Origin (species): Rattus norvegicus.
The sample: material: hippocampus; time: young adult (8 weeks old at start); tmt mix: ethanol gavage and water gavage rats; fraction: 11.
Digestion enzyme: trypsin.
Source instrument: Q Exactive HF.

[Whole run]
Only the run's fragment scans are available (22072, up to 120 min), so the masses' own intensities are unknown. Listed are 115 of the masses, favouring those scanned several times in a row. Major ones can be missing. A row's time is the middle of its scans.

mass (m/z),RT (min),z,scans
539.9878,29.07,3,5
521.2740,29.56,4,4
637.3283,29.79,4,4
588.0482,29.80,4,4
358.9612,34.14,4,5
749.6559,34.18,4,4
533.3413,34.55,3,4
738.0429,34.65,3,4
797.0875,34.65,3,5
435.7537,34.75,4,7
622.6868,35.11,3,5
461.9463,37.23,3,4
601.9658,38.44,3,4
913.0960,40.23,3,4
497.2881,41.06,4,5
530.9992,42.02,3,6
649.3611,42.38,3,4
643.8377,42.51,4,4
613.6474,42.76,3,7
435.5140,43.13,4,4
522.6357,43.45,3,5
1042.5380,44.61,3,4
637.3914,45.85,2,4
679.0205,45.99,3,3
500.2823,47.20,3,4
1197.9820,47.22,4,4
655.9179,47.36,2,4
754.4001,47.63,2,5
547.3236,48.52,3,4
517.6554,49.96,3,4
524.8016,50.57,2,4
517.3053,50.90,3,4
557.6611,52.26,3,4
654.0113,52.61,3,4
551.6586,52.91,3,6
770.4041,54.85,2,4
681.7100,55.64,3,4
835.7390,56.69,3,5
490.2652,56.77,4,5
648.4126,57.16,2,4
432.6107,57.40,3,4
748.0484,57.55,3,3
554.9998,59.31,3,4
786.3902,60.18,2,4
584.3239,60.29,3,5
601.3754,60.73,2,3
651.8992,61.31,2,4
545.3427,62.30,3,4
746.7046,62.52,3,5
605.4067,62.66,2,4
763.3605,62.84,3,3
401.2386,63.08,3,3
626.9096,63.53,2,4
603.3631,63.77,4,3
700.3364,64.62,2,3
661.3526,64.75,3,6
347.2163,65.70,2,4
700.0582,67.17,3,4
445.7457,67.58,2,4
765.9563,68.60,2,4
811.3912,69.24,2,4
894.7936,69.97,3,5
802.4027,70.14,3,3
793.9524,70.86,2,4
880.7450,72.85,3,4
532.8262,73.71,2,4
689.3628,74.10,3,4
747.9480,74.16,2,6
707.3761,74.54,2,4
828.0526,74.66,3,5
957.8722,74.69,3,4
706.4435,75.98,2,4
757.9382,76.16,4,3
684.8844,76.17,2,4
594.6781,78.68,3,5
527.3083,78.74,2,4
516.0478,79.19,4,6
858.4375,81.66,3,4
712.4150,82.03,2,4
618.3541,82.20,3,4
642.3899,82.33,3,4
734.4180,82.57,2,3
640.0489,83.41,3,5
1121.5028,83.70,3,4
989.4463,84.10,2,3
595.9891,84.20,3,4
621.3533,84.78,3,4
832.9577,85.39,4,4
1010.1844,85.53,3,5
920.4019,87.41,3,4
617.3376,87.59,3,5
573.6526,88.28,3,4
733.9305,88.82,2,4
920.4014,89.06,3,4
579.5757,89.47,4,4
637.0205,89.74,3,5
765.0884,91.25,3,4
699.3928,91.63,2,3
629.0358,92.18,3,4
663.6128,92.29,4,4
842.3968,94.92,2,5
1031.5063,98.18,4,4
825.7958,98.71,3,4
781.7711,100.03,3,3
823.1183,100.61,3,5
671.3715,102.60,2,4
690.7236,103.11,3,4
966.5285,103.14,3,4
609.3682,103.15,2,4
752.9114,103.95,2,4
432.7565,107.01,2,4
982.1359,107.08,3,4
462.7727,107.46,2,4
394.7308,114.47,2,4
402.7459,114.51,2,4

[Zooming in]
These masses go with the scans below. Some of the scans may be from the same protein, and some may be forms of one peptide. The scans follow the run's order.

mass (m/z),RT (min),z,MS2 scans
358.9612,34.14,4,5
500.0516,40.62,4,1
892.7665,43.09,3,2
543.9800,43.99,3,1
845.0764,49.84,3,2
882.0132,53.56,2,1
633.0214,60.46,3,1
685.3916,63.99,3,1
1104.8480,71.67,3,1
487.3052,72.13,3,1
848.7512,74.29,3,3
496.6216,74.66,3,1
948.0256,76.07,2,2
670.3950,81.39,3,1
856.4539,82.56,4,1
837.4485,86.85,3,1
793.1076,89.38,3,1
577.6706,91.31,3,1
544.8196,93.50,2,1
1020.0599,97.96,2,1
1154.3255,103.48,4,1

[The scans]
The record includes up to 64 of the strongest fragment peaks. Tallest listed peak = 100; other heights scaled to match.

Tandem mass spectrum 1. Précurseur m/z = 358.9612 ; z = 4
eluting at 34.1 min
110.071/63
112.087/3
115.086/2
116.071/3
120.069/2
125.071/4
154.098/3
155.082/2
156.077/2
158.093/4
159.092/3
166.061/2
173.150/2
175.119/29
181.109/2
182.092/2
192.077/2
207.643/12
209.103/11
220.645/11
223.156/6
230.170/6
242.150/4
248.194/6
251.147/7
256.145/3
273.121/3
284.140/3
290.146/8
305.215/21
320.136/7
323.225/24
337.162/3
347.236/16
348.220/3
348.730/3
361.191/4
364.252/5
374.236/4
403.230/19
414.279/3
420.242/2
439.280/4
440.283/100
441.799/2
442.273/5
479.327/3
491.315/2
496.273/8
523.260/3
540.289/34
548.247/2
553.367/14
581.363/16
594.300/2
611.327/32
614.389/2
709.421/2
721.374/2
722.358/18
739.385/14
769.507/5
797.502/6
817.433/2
Proposed peptide: [+304.2071]-IYIQAHIDR (prob. 0.99)
From: Protein kinase C beta type (Prkcb, P68403)
Interpreted peaks:
m/z 175.119: y1
m/z 290.146: y2
m/z 403.230: y3
m/z 540.289: y4
m/z 611.327: y5
m/z 739.385: y6
m/z 581.363: b2
m/z 158.093: y1-NH3
m/z 273.121: y2-NH3
m/z 523.260: y4-NH3
m/z 594.300: y5-NH3
m/z 721.374: y6-H2O
m/z 722.358: y6-NH3
m/z 361.191: y6-H2O(2+)
m/z 553.367: a2
m/z 181.109: internal-AH-CO
m/z 209.103: internal-AH
m/z 242.150: internal-IQ
m/z 337.162: internal-QAH
m/z 110.071: immonium H
m/z 112.087: immonium R-NH3
m/z 305.215: tag ion

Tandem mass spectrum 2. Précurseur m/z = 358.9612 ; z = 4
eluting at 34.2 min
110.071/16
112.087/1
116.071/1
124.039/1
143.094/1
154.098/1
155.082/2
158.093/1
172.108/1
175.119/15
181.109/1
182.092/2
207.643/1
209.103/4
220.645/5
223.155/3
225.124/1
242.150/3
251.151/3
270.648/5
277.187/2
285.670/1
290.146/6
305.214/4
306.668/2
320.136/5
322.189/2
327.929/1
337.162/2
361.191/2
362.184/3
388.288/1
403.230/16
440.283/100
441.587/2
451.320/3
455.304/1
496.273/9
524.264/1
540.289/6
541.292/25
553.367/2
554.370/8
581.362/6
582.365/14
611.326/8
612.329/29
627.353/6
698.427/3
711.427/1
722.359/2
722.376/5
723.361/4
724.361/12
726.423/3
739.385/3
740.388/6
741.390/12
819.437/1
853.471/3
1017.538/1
Same precursor as scan 1 and at about the same time. The peaks in common include scan 1's b2, y1, y2, y3, y4, y5 and y6.
Proposed peptide: [+304.2071]-IYIQAHIDR (prob. 0.99)
From: Protein kinase C beta type (Prkcb, P68403)
Interpreted peaks:
m/z 175.119: y1
m/z 290.146: y2
m/z 403.230: y3
m/z 540.289: y4
m/z 270.648: y4(2+)
m/z 611.326: y5
m/z 739.385: y6
m/z 581.362: b2
m/z 158.093: y1-NH3
m/z 722.359: y6-NH3
m/z 361.191: y6-H2O(2+)
m/z 553.367: a2
m/z 322.189: internal-AHI
m/z 337.162: internal-QAH
m/z 110.071: immonium H
m/z 112.087: immonium R-NH3
m/z 305.214: tag ion

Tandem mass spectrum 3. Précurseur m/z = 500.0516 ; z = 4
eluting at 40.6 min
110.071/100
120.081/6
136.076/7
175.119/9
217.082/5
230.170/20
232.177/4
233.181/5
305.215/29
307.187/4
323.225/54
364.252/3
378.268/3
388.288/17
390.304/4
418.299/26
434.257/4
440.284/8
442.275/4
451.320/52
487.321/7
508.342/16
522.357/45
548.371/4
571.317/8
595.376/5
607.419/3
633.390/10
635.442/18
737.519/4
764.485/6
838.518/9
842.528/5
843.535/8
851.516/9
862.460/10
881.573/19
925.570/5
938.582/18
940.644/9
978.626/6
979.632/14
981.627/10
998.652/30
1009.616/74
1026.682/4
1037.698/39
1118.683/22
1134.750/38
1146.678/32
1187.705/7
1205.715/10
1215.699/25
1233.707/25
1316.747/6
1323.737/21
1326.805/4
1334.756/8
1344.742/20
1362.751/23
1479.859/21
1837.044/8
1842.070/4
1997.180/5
Proposed peptide: [+304.2071]-LSQN[+0.9840]DPPK[+304.2071]GK[+304.2071] (prob. 0.80); [+304.2071]-LSQNDPPK[+304.2071]GK[+304.2071] as its M+1 isotope (prob. 0.05)
A deamidated peptide is hard to tell from a heavier isotope of the unmodified one.
From: THUMP domain containing 1 (AABR07005588.1, A0ABK0LET2)
Interpreted peaks, taking the likeliest candidate:
m/z 451.320: y1
m/z 508.342: y2
m/z 940.644: y3
m/z 1037.698: y4
m/z 1134.750: y5
m/z 418.299: b1
m/z 633.390: b3
m/z 487.321: b2-H2O
m/z 390.304: a1
m/z 1997.180: precursor
m/z 305.215: tag ion

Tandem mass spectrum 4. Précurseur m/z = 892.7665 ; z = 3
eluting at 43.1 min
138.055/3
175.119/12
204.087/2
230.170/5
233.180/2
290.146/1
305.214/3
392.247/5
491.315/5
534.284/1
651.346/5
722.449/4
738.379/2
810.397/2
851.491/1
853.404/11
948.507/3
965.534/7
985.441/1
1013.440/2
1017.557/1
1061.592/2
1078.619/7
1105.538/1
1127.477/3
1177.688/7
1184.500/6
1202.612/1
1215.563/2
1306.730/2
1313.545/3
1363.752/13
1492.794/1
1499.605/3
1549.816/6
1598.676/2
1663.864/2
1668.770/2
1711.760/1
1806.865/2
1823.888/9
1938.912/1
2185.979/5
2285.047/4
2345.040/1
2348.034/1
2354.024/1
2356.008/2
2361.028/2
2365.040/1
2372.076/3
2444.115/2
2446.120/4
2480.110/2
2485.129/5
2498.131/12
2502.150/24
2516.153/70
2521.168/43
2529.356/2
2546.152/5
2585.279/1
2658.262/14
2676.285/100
Proposed peptide: [+304.2071]-SVC[+57.0215]SDC[+57.0215]NGEGEVINEK[+304.2071]DR (prob. 0.99)
From: DnaJ homolog subfamily A member 2 (Dnaja2, O35824)
Interpreted peaks:
m/z 175.119: y1
m/z 290.146: y2
m/z 722.449: y3
m/z 851.491: y4
m/z 965.534: y5
m/z 1078.619: y6
m/z 1177.688: y7
m/z 1306.730: y8
m/z 1363.752: y9
m/z 1492.794: y10
m/z 1549.816: y11
m/z 1663.864: y12
m/z 1823.888: y13
m/z 1938.912: y14
m/z 2185.979: y16
m/z 2285.047: y17
m/z 392.247: b1
m/z 491.315: b2
m/z 651.346: b3
m/z 738.379: b4
m/z 853.404: b5
m/z 1013.440: b6
m/z 1127.477: b7
m/z 1184.500: b8
m/z 1313.545: b9
m/z 1499.605: b11
m/z 1598.676: b12
m/z 1711.760: b13
m/z 948.507: y5-NH3
m/z 1061.592: y6-NH3
m/z 1806.865: y13-NH3
m/z 2485.129: b17-NH3
m/z 985.441: a6
m/z 2676.285: precursor
m/z 305.214: tag ion

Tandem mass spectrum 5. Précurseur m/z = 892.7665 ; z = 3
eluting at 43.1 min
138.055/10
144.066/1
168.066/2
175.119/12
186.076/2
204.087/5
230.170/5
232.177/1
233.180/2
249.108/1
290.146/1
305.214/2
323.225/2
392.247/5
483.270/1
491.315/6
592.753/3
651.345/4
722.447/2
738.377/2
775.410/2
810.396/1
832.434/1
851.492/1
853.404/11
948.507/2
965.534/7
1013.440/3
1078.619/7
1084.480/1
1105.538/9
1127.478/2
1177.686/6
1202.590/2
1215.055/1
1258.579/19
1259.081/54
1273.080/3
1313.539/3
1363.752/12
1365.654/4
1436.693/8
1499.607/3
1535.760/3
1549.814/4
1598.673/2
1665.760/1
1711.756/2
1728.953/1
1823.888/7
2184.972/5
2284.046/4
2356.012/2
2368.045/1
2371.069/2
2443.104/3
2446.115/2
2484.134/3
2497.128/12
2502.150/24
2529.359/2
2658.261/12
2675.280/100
The same precursor as scan 4 and at about the same time. Shared peaks include scan 4's y3, y4, y5, y6, y7, y9, y11 and y13.
Proposed peptide: [+304.2071]-SVC[+57.0215]SDC[+57.0215]NGEGEVINEK[+304.2071]DR (prob. 0.99)
From: DnaJ homolog subfamily A member 2 (Dnaja2, O35824)
Interpreted peaks:
m/z 175.119: y1
m/z 290.146: y2
m/z 722.447: y3
m/z 851.492: y4
m/z 965.534: y5
m/z 483.270: y5(2+)
m/z 1078.619: y6
m/z 1177.686: y7
m/z 1363.752: y9
m/z 1549.814: y11
m/z 775.410: y11(2+)
m/z 832.434: y12(2+)
m/z 1823.888: y13
m/z 392.247: b1
m/z 491.315: b2
m/z 651.345: b3
m/z 738.377: b4
m/z 853.404: b5
m/z 1013.440: b6
m/z 1127.478: b7
m/z 1313.539: b9
m/z 1499.607: b11
m/z 1598.673: b12
m/z 1711.756: b13
m/z 948.507: y5-NH3
m/z 1084.480: y16-H2O(2+)
m/z 305.214: tag ion

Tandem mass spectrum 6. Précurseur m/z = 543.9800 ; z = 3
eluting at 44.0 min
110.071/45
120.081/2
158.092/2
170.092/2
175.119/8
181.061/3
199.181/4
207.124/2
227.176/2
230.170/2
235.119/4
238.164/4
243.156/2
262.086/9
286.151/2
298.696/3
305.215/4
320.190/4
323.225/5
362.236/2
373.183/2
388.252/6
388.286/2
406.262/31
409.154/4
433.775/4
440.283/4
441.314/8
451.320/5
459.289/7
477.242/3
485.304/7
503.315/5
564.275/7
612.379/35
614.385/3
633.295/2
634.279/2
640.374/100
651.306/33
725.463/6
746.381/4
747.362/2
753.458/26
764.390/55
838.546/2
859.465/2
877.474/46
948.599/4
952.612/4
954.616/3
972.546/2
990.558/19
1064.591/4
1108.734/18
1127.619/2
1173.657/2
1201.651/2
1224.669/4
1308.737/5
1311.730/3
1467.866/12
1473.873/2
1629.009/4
Proposed peptide: [+304.2071]-TPHLILSSSSQR (prob. 0.99)
From: Leucine-rich glioma-inactivated protein 1 (Lgi1, Q8K4Y5)
Interpreted peaks:
m/z 175.119: y1
m/z 477.242: y4
m/z 564.275: y5
m/z 651.306: y6
m/z 764.390: y7
m/z 877.474: y8
m/z 990.558: y9
m/z 1127.619: y10
m/z 1224.669: y11
m/z 406.262: b1
m/z 503.315: b2
m/z 640.374: b3
m/z 753.458: b4
m/z 433.775: b5(2+)
m/z 158.092: y1-NH3
m/z 286.151: y2-NH3
m/z 373.183: y3-NH3
m/z 633.295: y6-H2O
m/z 634.279: y6-NH3
m/z 746.381: y7-H2O
m/z 747.362: y7-NH3
m/z 859.465: y8-H2O
m/z 972.546: y9-H2O
m/z 485.304: b2-H2O
m/z 612.379: a3
m/z 725.463: a4
m/z 199.181: internal-LI-CO
m/z 207.124: internal-PH-CO
m/z 227.176: internal-LI
m/z 235.119: internal-PH
m/z 110.071: immonium H
m/z 305.215: tag ion

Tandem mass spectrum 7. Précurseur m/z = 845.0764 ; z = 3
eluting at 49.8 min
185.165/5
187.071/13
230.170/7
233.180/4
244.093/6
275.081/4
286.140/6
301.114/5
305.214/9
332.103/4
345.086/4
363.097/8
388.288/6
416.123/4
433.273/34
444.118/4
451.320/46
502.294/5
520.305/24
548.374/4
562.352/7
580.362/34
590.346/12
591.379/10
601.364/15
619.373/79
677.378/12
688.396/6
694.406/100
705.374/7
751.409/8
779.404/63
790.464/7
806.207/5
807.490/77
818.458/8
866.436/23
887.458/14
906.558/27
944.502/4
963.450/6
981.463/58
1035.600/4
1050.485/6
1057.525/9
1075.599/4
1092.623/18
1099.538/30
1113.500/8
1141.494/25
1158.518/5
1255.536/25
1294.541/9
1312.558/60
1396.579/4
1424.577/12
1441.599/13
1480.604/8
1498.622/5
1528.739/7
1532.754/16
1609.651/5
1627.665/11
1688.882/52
Proposed peptide: [+304.2071]-QSVC[+57.0215]SDC[+57.0215]NGEGEVINEK[+304.2071] (prob. 0.99)
From: DnaJ homolog subfamily A member 2 (Dnaja2, O35824)
Interpreted peaks:
m/z 451.320: y1
m/z 580.362: y2
m/z 694.406: y3
m/z 807.490: y4
m/z 906.558: y5
m/z 1035.600: y6
m/z 1092.623: y7
m/z 433.273: b1
m/z 520.305: b2
m/z 619.373: b3
m/z 779.404: b4
m/z 866.436: b5
m/z 981.463: b6
m/z 1141.494: b7
m/z 1255.536: b8
m/z 1312.558: b9
m/z 1441.599: b10
m/z 1498.622: b11
m/z 1627.665: b12
m/z 562.352: y2-H2O
m/z 677.378: y3-NH3
m/z 790.464: y4-NH3
m/z 1075.599: y7-NH3
m/z 502.294: b2-H2O
m/z 601.364: b3-H2O
m/z 963.450: b6-H2O
m/z 1294.541: b9-H2O
m/z 1424.577: b10-NH3
m/z 1480.604: b11-H2O
m/z 1609.651: b12-H2O
m/z 591.379: a3
m/z 751.409: a4
m/z 1113.500: a7
m/z 187.071: internal-GE
m/z 244.093: internal-NE
m/z 275.081: internal-C[+57.0215]N
m/z 286.140: internal-GEV
m/z 301.114: internal-NGE
m/z 332.103: internal-C[+57.0215]NG
m/z 345.086: internal-C[+57.0215]SD-H2O
m/z 363.097: internal-C[+57.0215]SD
m/z 305.214: tag ion

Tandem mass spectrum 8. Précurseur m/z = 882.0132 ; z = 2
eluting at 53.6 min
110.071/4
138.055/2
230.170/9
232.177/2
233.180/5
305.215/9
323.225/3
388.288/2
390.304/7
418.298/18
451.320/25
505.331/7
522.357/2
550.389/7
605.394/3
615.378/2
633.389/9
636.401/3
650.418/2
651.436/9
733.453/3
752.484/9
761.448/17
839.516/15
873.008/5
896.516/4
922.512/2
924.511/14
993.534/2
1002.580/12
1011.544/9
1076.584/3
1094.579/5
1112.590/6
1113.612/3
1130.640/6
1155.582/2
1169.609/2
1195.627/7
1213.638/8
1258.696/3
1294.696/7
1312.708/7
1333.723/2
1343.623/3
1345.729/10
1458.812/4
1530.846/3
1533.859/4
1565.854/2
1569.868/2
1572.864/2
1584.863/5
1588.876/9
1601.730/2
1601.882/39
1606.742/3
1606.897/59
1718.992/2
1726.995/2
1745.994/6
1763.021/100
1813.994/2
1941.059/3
Proposed peptide: [+304.2071]-LSQQYSTTVK[+304.2071] (prob. 0.99)
From: Microtubule-actin cross-linking factor 1 (Macf1, D3ZHV2)
Interpreted peaks:
m/z 451.320: y1
m/z 550.389: y2
m/z 651.436: y3
m/z 752.484: y4
m/z 839.516: y5
m/z 1002.580: y6
m/z 1130.640: y7
m/z 1258.696: y8
m/z 1345.729: y9
m/z 418.298: b1
m/z 505.331: b2
m/z 633.389: b3
m/z 761.448: b4
m/z 924.511: b5
m/z 1011.544: b6
m/z 1112.590: b7
m/z 1213.638: b8
m/z 1312.708: b9
m/z 1113.612: y7-NH3
m/z 615.378: b3-H2O
m/z 993.534: b6-H2O
m/z 1094.579: b7-H2O
m/z 1195.627: b8-H2O
m/z 1294.696: b9-H2O
m/z 390.304: a1
m/z 605.394: a3
m/z 733.453: a4
m/z 896.516: a5
m/z 873.008: precursor-H2O(2+)
m/z 1763.021: precursor
m/z 305.215: tag ion

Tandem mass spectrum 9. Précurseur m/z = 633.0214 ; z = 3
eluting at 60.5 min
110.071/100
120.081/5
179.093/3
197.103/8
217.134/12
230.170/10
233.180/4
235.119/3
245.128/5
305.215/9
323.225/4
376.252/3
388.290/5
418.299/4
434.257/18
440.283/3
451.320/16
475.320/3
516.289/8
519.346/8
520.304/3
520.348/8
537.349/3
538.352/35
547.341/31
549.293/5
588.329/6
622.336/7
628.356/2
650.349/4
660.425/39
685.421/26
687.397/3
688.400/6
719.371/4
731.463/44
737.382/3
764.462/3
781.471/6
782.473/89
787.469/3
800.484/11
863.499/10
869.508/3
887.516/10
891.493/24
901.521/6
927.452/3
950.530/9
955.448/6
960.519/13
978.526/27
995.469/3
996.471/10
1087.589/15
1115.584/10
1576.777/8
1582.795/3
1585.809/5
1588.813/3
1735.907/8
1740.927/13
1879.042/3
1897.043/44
Proposed peptide: [+304.2071]-ELLAC[+57.0215]SHPFSK[+304.2071] (prob. 0.99)
From: Beta-adrenergic receptor kinase 1 (Grk2, P26817)
Interpreted peaks:
m/z 451.320: y1
m/z 538.352: y2
m/z 685.421: y3
m/z 782.473: y4
m/z 434.257: b1
m/z 547.341: b2
m/z 660.425: b3
m/z 731.463: b4
m/z 891.493: b5
m/z 978.526: b6
m/z 1115.584: b7
m/z 764.462: y4-H2O
m/z 901.521: y5-H2O
m/z 960.519: b6-H2O
m/z 549.293: b7-H2O(2+)
m/z 519.346: a2
m/z 863.499: a5
m/z 950.530: a6
m/z 1087.589: a7
m/z 1897.043: precursor
m/z 217.134: internal-PF-CO
m/z 235.119: internal-HP
m/z 245.128: internal-PF
m/z 110.071: immonium H
m/z 120.081: immonium F
m/z 305.215: tag ion

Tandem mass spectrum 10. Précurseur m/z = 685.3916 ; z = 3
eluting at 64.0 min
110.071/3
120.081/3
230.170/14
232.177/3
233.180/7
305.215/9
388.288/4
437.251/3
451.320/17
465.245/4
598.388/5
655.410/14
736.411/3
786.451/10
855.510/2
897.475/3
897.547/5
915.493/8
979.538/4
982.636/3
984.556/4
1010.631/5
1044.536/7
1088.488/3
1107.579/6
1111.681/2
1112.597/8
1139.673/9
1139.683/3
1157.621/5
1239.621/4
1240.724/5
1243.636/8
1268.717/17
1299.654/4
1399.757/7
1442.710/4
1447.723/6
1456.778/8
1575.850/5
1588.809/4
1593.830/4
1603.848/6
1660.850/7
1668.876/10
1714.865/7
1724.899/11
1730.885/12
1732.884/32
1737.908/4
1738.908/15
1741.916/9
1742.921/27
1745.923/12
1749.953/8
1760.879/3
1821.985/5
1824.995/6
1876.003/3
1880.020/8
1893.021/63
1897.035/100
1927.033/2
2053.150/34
Proposed peptide: [+304.2071]-C[+57.0215]K[+304.2071]LEEMGFK[+304.2071] (prob. 0.99)
From: Septin (Septin6, A0A8I6AA08)
Interpreted peaks:
m/z 451.320: y1
m/z 598.388: y2
m/z 655.410: y3
m/z 786.451: y4
m/z 915.493: y5
m/z 1044.536: y6
m/z 1157.621: y7
m/z 465.245: b1
m/z 897.547: b2
m/z 1010.631: b3
m/z 1139.673: b4
m/z 1268.717: b5
m/z 1399.757: b6
m/z 1456.778: b7
m/z 1603.848: b8
m/z 897.475: y5-H2O
m/z 437.251: a1
m/z 982.636: a3
m/z 1111.681: a4
m/z 1240.724: a5
m/z 1575.850: a8
m/z 120.081: immonium F
m/z 305.215: tag ion

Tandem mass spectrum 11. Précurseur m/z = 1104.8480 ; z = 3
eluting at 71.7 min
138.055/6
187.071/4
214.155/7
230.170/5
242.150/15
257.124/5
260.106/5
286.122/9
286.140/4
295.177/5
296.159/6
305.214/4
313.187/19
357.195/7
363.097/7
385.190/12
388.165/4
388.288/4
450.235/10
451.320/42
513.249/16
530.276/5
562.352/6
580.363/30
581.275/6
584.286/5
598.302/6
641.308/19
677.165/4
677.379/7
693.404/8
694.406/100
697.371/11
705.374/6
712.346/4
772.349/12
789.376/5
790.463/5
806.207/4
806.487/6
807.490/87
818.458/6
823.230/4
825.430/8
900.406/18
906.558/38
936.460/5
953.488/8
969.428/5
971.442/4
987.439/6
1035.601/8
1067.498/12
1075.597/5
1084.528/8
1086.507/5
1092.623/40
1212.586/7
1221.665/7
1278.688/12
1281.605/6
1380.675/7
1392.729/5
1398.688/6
Against scan 7, the neutral mass is about 779.31 Da heavier. The peaks in common include scan 7's y1, y2, y3, y4, y5, y6 and y7. Moved by the same mass: that scan's b1 to 1212.586 (b11 here), b3 to 1398.688 (b13 here).
Proposed peptide: QLAPGMVQQMQSVC[+57.0215]SDC[+57.0215]NGEGEVINEK[+304.2071] (prob. 0.99)
From: DnaJ homolog subfamily A member 2 (Dnaja2, O35824)
Interpreted peaks:
m/z 451.320: y1
m/z 580.363: y2
m/z 694.406: y3
m/z 807.490: y4
m/z 906.558: y5
m/z 1035.601: y6
m/z 1092.623: y7
m/z 1221.665: y8
m/z 1278.688: y9
m/z 1392.729: y10
m/z 242.150: b2
m/z 313.187: b3
m/z 598.302: b6
m/z 697.371: b7
m/z 825.430: b8
m/z 953.488: b9
m/z 1084.528: b10
m/z 1212.586: b11
m/z 1398.688: b13
m/z 562.352: y2-H2O
m/z 677.379: y3-NH3
m/z 790.463: y4-NH3
m/z 1075.597: y7-NH3
m/z 295.177: b3-H2O
m/z 296.159: b3-NH3
m/z 450.235: b5-NH3
m/z 581.275: b6-NH3
m/z 936.460: b9-NH3
m/z 1067.498: b10-NH3
m/z 1281.605: b12-H2O
m/z 1380.675: b13-H2O
m/z 214.155: a2
m/z 187.071: internal-GE
m/z 257.124: internal-QQ
m/z 260.106: internal-QM
m/z 286.122: internal-PGM
m/z 286.140: internal-GEV
m/z 363.097: internal-C[+57.0215]SD
m/z 385.190: internal-PGMV
m/z 388.165: internal-QQM
m/z 513.249: internal-PGMVQ
m/z 641.308: internal-PGMVQQ
m/z 305.214: tag ion

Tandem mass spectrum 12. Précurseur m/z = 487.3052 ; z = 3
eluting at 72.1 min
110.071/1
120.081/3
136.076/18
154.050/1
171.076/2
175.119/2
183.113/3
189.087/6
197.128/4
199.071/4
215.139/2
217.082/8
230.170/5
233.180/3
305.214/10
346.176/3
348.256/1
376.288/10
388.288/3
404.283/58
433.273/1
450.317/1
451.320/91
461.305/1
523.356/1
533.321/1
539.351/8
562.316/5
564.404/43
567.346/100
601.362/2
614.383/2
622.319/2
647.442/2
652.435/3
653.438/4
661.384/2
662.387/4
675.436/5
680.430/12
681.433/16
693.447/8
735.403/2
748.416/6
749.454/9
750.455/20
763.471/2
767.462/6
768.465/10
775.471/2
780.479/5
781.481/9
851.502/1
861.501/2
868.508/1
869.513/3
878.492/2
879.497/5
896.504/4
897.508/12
Proposed peptide: [+304.2071]-VYISELK[+304.2071] (prob. 0.99)
From: Microtubule-actin cross-linking factor 1 (Macf1, D3ZHV2)
Interpreted peaks:
m/z 451.320: y1
m/z 564.404: y2
m/z 693.447: y3
m/z 780.479: y4
m/z 404.283: b1
m/z 567.346: b2
m/z 680.430: b3
m/z 767.462: b4
m/z 896.504: b5
m/z 675.436: y3-H2O
m/z 749.454: b4-H2O
m/z 878.492: b5-H2O
m/z 376.288: a1
m/z 539.351: a2
m/z 652.435: a3
m/z 868.508: a5
m/z 189.087: internal-SE-CO
m/z 199.071: internal-SE-H2O
m/z 217.082: internal-SE
m/z 136.076: immonium Y
m/z 305.214: tag ion

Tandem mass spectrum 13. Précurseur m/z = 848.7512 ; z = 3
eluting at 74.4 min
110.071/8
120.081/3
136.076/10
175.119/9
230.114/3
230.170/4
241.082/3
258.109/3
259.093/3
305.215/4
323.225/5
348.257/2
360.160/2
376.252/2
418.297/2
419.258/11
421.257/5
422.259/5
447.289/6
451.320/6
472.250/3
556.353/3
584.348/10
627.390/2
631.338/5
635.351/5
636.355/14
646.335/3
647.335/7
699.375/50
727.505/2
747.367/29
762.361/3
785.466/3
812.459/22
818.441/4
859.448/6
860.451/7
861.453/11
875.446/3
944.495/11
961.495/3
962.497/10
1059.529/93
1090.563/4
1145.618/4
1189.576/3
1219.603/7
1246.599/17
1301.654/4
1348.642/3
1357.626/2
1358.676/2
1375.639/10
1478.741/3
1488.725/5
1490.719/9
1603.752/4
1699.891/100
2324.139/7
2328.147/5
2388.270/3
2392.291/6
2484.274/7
Proposed peptide: [+304.2071]-AAHDLMDIEGEPSLDC[+57.0215]TPIR (prob. 0.90)
From: Microtubule-actin cross-linking factor 1 (Macf1, D3ZHV2)
Interpreted peaks:
m/z 175.119: y1
m/z 646.335: y5
m/z 376.252: b1
m/z 447.289: b2
m/z 584.348: b3
m/z 699.375: b4
m/z 812.459: b5
m/z 472.250: b6(2+)
m/z 348.257: a1
m/z 556.353: a3
m/z 110.071: immonium H
m/z 305.215: tag ion

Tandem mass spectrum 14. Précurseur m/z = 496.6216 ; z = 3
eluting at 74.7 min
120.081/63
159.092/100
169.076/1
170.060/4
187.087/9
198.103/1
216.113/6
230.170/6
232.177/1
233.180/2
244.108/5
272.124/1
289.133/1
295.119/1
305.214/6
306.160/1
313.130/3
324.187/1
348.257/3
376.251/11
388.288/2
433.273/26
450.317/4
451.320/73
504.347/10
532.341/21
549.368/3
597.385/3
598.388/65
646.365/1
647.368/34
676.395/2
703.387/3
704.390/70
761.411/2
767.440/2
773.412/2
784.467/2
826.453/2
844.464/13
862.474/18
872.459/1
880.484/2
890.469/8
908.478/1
Proposed peptide: [+304.2071]-AGVDGWFK[+304.2071] (prob. 0.99)
From: Protein kinase C beta type (Prkcb, P68403)
Interpreted peaks:
m/z 451.320: y1
m/z 598.388: y2
m/z 784.467: y3
m/z 376.251: b1
m/z 433.273: b2
m/z 532.341: b3
m/z 647.368: b4
m/z 704.390: b5
m/z 890.469: b6
m/z 767.440: y3-NH3
m/z 872.459: b6-H2O
m/z 348.257: a1
m/z 504.347: a3
m/z 676.395: a5
m/z 862.474: a6
m/z 216.113: internal-GW-CO
m/z 244.108: internal-GW
m/z 272.124: internal-GVD
m/z 120.081: immonium F
m/z 159.092: immonium W
m/z 305.214: tag ion

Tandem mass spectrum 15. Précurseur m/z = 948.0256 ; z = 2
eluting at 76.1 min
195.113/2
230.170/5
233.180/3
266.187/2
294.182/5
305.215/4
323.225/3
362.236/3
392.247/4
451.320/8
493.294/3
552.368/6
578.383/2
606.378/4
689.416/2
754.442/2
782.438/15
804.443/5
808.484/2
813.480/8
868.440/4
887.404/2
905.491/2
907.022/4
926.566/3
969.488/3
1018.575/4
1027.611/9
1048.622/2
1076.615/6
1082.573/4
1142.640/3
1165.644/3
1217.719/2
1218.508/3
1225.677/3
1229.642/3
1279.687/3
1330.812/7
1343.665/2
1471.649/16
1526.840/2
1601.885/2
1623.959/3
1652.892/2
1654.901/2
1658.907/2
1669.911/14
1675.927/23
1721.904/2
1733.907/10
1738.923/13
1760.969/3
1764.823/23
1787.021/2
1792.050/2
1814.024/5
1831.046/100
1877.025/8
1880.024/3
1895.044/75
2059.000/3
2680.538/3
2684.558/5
Proposed peptide: [+304.2071]-STLM[+15.9949]DTLFNTK[+304.2071] (prob. 0.90)
From: Septin (Septin6, A0A8I6AA08)
Interpreted peaks:
m/z 451.320: y1
m/z 552.368: y2
m/z 813.480: y4
m/z 926.566: y5
m/z 1027.611: y6
m/z 1142.640: y7
m/z 392.247: b1
m/z 493.294: b2
m/z 606.378: b3
m/z 868.440: b5
m/z 969.488: b6
m/z 1082.573: b7
m/z 1229.642: b8
m/z 1225.677: y8-CH4SO
m/z 689.416: b4-CH4SO
m/z 804.443: b5-CH4SO
m/z 905.491: b6-CH4SO
m/z 1018.575: b7-CH4SO
m/z 1165.644: b8-CH4SO
m/z 1279.687: b9-CH4SO
m/z 578.383: a3
m/z 1895.044: precursor
m/z 305.215: tag ion

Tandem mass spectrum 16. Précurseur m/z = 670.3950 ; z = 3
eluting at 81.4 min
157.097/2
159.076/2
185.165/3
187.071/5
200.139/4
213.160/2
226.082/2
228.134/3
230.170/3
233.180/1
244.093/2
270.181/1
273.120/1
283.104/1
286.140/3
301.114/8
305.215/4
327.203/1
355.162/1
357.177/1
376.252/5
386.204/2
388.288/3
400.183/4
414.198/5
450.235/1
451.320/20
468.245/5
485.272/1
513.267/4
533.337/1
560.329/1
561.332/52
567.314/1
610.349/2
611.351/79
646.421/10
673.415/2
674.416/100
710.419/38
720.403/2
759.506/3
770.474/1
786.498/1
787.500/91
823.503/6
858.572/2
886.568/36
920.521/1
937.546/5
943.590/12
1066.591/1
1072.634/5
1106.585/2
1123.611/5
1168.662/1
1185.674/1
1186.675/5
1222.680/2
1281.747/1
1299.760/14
Proposed peptide: [+304.2071]-AANILVGENLVC[+57.0215]K[+304.2071] (prob. 0.99)
From: Proto-oncogene tyrosine-protein kinase Src (Src, Q9WUD9) (or a close relative)
Interpreted peaks:
m/z 451.320: y1
m/z 611.351: y2
m/z 710.419: y3
m/z 823.503: y4
m/z 937.546: y5
m/z 1066.591: y6
m/z 1123.611: y7
m/z 1222.680: y8
m/z 376.252: b1
m/z 561.332: b3
m/z 674.416: b4
m/z 787.500: b5
m/z 886.568: b6
m/z 943.590: b7
m/z 1072.634: b8
m/z 1186.675: b9
m/z 1299.760: b10
m/z 920.521: y5-NH3
m/z 1106.585: y7-NH3
m/z 770.474: b5-NH3
m/z 1168.662: b9-H2O
m/z 1281.747: b10-H2O
m/z 533.337: a3
m/z 646.421: a4
m/z 759.506: a5
m/z 858.572: a6
m/z 157.097: internal-VG
m/z 159.076: internal-GE-CO
m/z 185.165: internal-LV-CO
m/z 187.071: internal-GE
m/z 200.139: internal-NI-CO
m/z 213.160: internal-LV
m/z 226.082: internal-EN-H2O
m/z 228.134: internal-NI
m/z 244.093: internal-EN
m/z 270.181: internal-LVG
m/z 283.104: internal-GEN-H2O
m/z 286.140: internal-VGE
m/z 301.114: internal-GEN
m/z 327.203: internal-NLV
m/z 357.177: internal-ENL
m/z 400.183: internal-VGEN
m/z 414.198: internal-GENL
m/z 305.215: tag ion

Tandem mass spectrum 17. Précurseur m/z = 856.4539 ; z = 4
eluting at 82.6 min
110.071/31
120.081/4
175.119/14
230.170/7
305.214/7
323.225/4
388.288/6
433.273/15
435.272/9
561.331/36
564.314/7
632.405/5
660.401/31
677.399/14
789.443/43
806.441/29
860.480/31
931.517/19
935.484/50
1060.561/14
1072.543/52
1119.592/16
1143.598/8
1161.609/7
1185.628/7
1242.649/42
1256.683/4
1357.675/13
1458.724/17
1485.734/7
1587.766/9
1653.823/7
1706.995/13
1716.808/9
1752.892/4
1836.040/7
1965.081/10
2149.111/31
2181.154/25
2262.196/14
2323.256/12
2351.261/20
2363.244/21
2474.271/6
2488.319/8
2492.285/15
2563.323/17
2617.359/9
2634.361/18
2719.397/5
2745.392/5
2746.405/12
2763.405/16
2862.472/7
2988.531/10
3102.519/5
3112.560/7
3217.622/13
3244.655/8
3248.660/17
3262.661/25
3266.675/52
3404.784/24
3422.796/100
Proposed peptide: [+304.2071]-QQVEAAETIK[+304.2071]EETDGLHEELEFIR (prob. 0.99)
From: Microtubule-actin cross-linking factor 1 (Macf1, D3ZHV2)
Interpreted peaks:
m/z 175.119: y1
m/z 435.272: y3
m/z 564.314: y4
m/z 677.399: y5
m/z 806.441: y6
m/z 935.484: y7
m/z 1072.543: y8
m/z 1185.628: y9
m/z 1242.649: y10
m/z 1357.675: y11
m/z 1458.724: y12
m/z 1587.766: y13
m/z 1716.808: y14
m/z 2149.111: y15
m/z 2262.196: y16
m/z 2363.244: y17
m/z 2492.285: y18
m/z 2563.323: y19
m/z 2634.361: y20
m/z 2763.405: y21
m/z 2862.472: y22
m/z 433.273: b1
m/z 561.331: b2
m/z 660.401: b3
m/z 789.443: b4
m/z 860.480: b5
m/z 931.517: b6
m/z 1060.561: b7
m/z 1161.609: b8
m/z 1706.995: b10
m/z 1836.040: b11
m/z 1965.081: b12
m/z 2181.154: b14
m/z 1119.592: b15(2+)
m/z 2351.261: b16
m/z 2488.319: b17
m/z 2617.359: b18
m/z 2746.405: b19
m/z 2988.531: b21
m/z 3248.660: b23
m/z 2474.271: y18-H2O
m/z 2745.392: y21-H2O
m/z 1143.598: b8-H2O
m/z 1256.683: b9-H2O
m/z 632.405: a3
m/z 2323.256: a16
m/z 3422.796: precursor
m/z 110.071: immonium H
m/z 120.081: immonium F
m/z 305.214: tag ion

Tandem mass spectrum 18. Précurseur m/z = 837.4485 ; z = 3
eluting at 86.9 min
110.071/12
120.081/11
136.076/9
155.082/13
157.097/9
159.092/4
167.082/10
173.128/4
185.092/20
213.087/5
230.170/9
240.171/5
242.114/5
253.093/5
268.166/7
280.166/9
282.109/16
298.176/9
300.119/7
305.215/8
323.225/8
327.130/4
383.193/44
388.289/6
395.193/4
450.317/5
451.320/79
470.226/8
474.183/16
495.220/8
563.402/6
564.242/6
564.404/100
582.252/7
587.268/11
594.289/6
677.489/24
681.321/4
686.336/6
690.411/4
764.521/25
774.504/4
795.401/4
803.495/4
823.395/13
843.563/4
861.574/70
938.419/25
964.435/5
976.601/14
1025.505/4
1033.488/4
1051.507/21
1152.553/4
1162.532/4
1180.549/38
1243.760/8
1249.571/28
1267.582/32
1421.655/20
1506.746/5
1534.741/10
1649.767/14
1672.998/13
Proposed peptide: DTQEIVHDLESPGIDPSIIK[+304.2071] (prob. 0.99)
From: Microtubule-actin cross-linking factor 1 (Macf1, D3ZHV2)
Interpreted peaks:
m/z 451.320: y1
m/z 564.404: y2
m/z 677.489: y3
m/z 764.521: y4
m/z 861.574: y5
m/z 976.601: y6
m/z 1243.760: y9
m/z 474.183: b4
m/z 587.268: b5
m/z 686.336: b6
m/z 823.395: b7
m/z 938.419: b8
m/z 1051.507: b9
m/z 1180.549: b10
m/z 1267.582: b11
m/z 1421.655: b13
m/z 1534.741: b14
m/z 1649.767: b15
m/z 843.563: y5-H2O
m/z 327.130: b3-H2O
m/z 1033.488: b9-H2O
m/z 1162.532: b10-H2O
m/z 1249.571: b11-H2O
m/z 795.401: a7
m/z 1152.553: a10
m/z 1506.746: a14
m/z 155.082: internal-PG
m/z 157.097: internal-SP-CO
m/z 167.082: internal-SP-H2O
m/z 185.092: internal-SP
m/z 213.087: internal-DP
m/z 242.114: internal-SPG
m/z 253.093: internal-HD
m/z 268.166: internal-PGI
m/z 280.166: internal-PSI-H2O
m/z 282.109: internal-DPS-H2O
m/z 298.176: internal-PSI
m/z 300.119: internal-DPS
m/z 383.193: internal-PGID
m/z 495.220: internal-HDLE
m/z 110.071: immonium H
m/z 305.215: tag ion

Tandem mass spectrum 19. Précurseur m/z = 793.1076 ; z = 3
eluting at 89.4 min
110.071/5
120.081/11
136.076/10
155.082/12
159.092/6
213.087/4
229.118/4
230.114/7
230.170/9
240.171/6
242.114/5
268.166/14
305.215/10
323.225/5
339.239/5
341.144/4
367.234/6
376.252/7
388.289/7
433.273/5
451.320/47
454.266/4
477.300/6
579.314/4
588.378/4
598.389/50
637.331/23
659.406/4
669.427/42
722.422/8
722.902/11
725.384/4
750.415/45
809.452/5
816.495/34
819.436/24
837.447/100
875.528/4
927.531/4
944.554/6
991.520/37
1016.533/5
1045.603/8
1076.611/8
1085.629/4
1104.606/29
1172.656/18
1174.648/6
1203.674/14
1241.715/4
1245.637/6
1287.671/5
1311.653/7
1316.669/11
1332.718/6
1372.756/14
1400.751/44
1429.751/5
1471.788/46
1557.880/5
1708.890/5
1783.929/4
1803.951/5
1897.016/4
Proposed peptide: [+304.2071]-ATC[+57.0215]ISPGLVETQFAFK[+304.2071] (prob. 0.99)
From: Dehydrogenase/reductase SDR family member 11 (Dhrs11, G3V978)
Interpreted peaks:
m/z 451.320: y1
m/z 598.389: y2
m/z 669.427: y3
m/z 816.495: y4
m/z 944.554: y5
m/z 1045.603: y6
m/z 1174.648: y7
m/z 376.252: b1
m/z 477.300: b2
m/z 637.331: b3
m/z 750.415: b4
m/z 837.447: b5
m/z 991.520: b7
m/z 1104.606: b8
m/z 1203.674: b9
m/z 1332.718: b10
m/z 1708.890: b13
m/z 927.531: y5-NH3
m/z 579.314: y7-NH3(2+)
m/z 819.436: b5-H2O
m/z 722.422: a4
m/z 809.452: a5
m/z 1076.611: a8
m/z 155.082: internal-PG
m/z 229.118: internal-VE
m/z 230.114: internal-TQ
m/z 242.114: internal-SPG
m/z 268.166: internal-PGL
m/z 367.234: internal-PGLV
m/z 120.081: immonium F
m/z 305.215: tag ion

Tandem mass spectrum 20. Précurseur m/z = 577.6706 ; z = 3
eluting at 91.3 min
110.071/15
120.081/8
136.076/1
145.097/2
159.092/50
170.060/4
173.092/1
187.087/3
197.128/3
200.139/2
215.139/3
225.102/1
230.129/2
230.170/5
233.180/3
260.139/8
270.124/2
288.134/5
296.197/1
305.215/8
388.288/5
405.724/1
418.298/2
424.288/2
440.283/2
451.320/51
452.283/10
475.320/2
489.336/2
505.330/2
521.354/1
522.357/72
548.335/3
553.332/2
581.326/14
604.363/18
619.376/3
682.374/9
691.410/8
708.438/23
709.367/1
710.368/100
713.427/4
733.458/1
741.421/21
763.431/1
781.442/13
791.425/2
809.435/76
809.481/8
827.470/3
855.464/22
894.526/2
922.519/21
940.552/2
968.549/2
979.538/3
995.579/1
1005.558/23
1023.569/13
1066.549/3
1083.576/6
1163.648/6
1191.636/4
Proposed peptide: [+304.2071]-FEEVLTWAK[+304.2071] (prob. 0.99)
From: Microtubule-actin cross-linking factor 1 (Macf1, D3ZHV2)
Interpreted peaks:
m/z 451.320: y1
m/z 522.357: y2
m/z 708.438: y3
m/z 809.481: y4
m/z 452.283: b1
m/z 581.326: b2
m/z 710.368: b3
m/z 809.435: b4
m/z 922.519: b5
m/z 1023.569: b6
m/z 505.330: y2-NH3
m/z 691.410: y3-NH3
m/z 791.425: b4-H2O
m/z 1005.558: b6-H2O
m/z 1191.636: b7-H2O
m/z 424.288: a1
m/z 553.332: a2
m/z 682.374: a3
m/z 781.442: a4
m/z 894.526: a5
m/z 995.579: a6
m/z 197.128: internal-LT-H2O
m/z 215.139: internal-LT
m/z 260.139: internal-TW-CO
m/z 270.124: internal-TW-H2O
m/z 288.134: internal-TW
m/z 120.081: immonium F
m/z 159.092: immonium W
m/z 305.215: tag ion

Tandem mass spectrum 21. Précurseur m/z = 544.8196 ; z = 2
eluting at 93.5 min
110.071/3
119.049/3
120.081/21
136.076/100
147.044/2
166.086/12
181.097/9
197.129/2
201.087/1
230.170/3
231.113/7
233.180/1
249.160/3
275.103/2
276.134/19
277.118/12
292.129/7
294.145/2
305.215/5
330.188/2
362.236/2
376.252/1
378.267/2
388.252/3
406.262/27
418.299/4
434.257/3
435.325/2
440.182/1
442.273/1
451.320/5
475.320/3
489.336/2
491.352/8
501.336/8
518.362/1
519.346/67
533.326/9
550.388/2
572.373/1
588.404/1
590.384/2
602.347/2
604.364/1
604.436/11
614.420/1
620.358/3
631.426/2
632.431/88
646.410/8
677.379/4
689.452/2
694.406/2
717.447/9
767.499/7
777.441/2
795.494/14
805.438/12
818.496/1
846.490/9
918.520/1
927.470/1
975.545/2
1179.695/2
Proposed peptide: unknown

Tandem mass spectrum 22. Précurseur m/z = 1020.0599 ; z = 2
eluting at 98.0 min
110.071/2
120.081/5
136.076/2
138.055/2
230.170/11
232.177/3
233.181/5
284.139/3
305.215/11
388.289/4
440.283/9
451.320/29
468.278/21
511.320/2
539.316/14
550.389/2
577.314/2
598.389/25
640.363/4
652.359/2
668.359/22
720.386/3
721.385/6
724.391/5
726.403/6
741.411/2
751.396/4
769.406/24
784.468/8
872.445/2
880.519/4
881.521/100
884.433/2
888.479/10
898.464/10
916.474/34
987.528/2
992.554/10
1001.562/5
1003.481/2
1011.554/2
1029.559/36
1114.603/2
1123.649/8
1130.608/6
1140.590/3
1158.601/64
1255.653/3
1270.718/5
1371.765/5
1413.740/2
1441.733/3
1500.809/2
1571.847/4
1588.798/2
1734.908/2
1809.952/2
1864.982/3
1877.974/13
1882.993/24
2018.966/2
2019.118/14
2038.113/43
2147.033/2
Proposed peptide: [+304.2071]-YAETFLEPWFK[+304.2071] (prob. 0.99)
From: THUMP domain containing 1 (AABR07005588.1, A0ABK0LET2)
Interpreted peaks:
m/z 451.320: y1
m/z 598.389: y2
m/z 784.468: y3
m/z 881.521: y4
m/z 1123.649: y6
m/z 1270.718: y7
m/z 1371.765: y8
m/z 1500.809: y9
m/z 1571.847: y10
m/z 468.278: b1
m/z 539.316: b2
m/z 668.359: b3
m/z 769.406: b4
m/z 916.474: b5
m/z 1029.559: b6
m/z 1158.601: b7
m/z 1255.653: b8
m/z 1441.733: b9
m/z 1588.798: b10
m/z 992.554: y5-H2O
m/z 751.396: b4-H2O
m/z 898.464: b5-H2O
m/z 1140.590: b7-H2O
m/z 440.283: a1
m/z 511.320: a2
m/z 640.363: a3
m/z 741.411: a4
m/z 888.479: a5
m/z 1001.562: a6
m/z 1130.608: a7
m/z 1413.740: a9
m/z 1011.554: precursor-NH3(2+)
m/z 284.139: internal-PW
m/z 120.081: immonium F
m/z 136.076: immonium Y
m/z 305.215: tag ion

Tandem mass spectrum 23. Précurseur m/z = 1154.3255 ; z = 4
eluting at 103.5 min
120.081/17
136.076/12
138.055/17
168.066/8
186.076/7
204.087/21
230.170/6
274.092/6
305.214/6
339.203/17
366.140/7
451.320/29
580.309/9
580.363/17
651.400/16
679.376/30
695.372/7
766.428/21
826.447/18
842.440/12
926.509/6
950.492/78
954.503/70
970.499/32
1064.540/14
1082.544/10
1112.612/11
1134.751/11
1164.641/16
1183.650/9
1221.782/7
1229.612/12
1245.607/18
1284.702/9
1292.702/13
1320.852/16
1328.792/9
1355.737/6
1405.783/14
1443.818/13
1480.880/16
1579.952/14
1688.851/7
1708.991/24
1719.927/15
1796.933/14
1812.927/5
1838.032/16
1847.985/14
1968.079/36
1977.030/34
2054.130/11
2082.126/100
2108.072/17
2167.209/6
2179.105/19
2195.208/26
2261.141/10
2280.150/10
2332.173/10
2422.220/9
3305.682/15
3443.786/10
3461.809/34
Proposed peptide: [+304.2071]-GSMVFQPLQINNYQYAILGSDYSFTQVYNW[+15.9949]DAEK[+304.2071] (prob. 0.90)
From: Leucine-rich glioma-inactivated protein 1 (Lgi1, Q8K4Y5)
Interpreted peaks:
m/z 451.320: y1
m/z 580.363: y2
m/z 651.400: y3
m/z 766.428: y4
m/z 1082.544: y6
m/z 1245.607: y7
m/z 580.309: b3
m/z 679.376: b4
m/z 826.447: b5
m/z 954.503: b6
m/z 1164.641: b8
m/z 1292.702: b9
m/z 1405.783: b10
m/z 1796.933: b13
m/z 950.492: y5-H2O
m/z 1064.540: y6-H2O
m/z 926.509: a6
m/z 339.203: internal-QPL
m/z 120.081: immonium F
m/z 136.076: immonium Y
m/z 305.214: tag ion

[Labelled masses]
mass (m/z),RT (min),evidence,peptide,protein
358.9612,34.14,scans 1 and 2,[+304.2071]-IYIQAHIDR,Prkcb
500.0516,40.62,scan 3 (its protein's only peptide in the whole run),[+304.2071]-LSQN[+0.9840]DPPK[+304.2071]GK[+304.2071] (uncertain),THUMP domain containing 1 (A0ABK0LET2) (rests on one peptide)
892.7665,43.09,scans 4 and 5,[+304.2071]-SVC[+57.0215]SDC[+57.0215]NGEGEVINEK[+304.2071]DR,Dnaja2
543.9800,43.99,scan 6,[+304.2071]-TPHLILSSSSQR,Lgi1
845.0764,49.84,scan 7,[+304.2071]-QSVC[+57.0215]SDC[+57.0215]NGEGEVINEK[+304.2071],Dnaja2
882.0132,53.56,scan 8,[+304.2071]-LSQQYSTTVK[+304.2071],Macf1
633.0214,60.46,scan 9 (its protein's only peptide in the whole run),[+304.2071]-ELLAC[+57.0215]SHPFSK[+304.2071],Grk2 (rests on one peptide)
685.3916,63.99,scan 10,[+304.2071]-C[+57.0215]K[+304.2071]LEEMGFK[+304.2071],Septin6
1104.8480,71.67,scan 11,QLAPGMVQQMQSVC[+57.0215]SDC[+57.0215]NGEGEVINEK[+304.2071],Dnaja2
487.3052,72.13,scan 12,[+304.2071]-VYISELK[+304.2071],Macf1
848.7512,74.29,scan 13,[+304.2071]-AAHDLMDIEGEPSLDC[+57.0215]TPIR,Macf1
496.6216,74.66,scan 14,[+304.2071]-AGVDGWFK[+304.2071],Prkcb
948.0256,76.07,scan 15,[+304.2071]-STLM[+15.9949]DTLFNTK[+304.2071],Septin6
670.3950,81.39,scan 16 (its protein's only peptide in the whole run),[+304.2071]-AANILVGENLVC[+57.0215]K[+304.2071],Src (or a close relative) (rests on one peptide)
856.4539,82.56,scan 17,[+304.2071]-QQVEAAETIK[+304.2071]EETDGLHEELEFIR,Macf1
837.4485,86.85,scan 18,DTQEIVHDLESPGIDPSIIK[+304.2071],Macf1
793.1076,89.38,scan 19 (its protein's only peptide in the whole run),[+304.2071]-ATC[+57.0215]ISPGLVETQFAFK[+304.2071],Dhrs11 (rests on one peptide)
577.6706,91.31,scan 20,[+304.2071]-FEEVLTWAK[+304.2071],Macf1
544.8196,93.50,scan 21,unknown,-
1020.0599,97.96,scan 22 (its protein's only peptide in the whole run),[+304.2071]-YAETFLEPWFK[+304.2071],THUMP domain containing 1 (A0ABK0LET2) (rests on one peptide)
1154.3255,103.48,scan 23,[+304.2071]-GSMVFQPLQINNYQYAILGSDYSFTQVYNW[+15.9949]DAEK[+304.2071],Lgi1

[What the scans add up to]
- Scans 1, 2 and 14: 2 peptides of Protein kinase C beta type (Prkcb, P68403). These scans cover residues 162-170 and 269-276 of its 671 residues.
- Scans 3 and 22: 2 peptides of THUMP domain containing 1 (AABR07005588.1, A0ABK0LET2). These scans cover residues 179-189 and 294-303 of its 354 residues.
- Scans 4, 5, 7 and 11: 3 peptides of DnaJ homolog subfamily A member 2 (Dnaja2, O35824). These scans cover residues 173-201 of its 412 residues.
- Scans 6 and 23: 2 peptides of Leucine-rich glioma-inactivated protein 1 (Lgi1, Q8K4Y5). These scans cover residues 396-407 and 475-508 of its 557 residues.
- Scans 8, 12, 13, 17, 18 and 20: 6 peptides of Microtubule-actin cross-linking factor 1 (Macf1, D3ZHV2). These scans cover residues 1048-1054, 1339-1348, 1997-2016, 4064-4107 and 4901-4909 of its 5430 residues.
- Scans 10 and 15: 2 peptides of Septin (Septin6, A0A8I6AA08). These scans cover residues 56-66 and 301-309 of its 448 residues.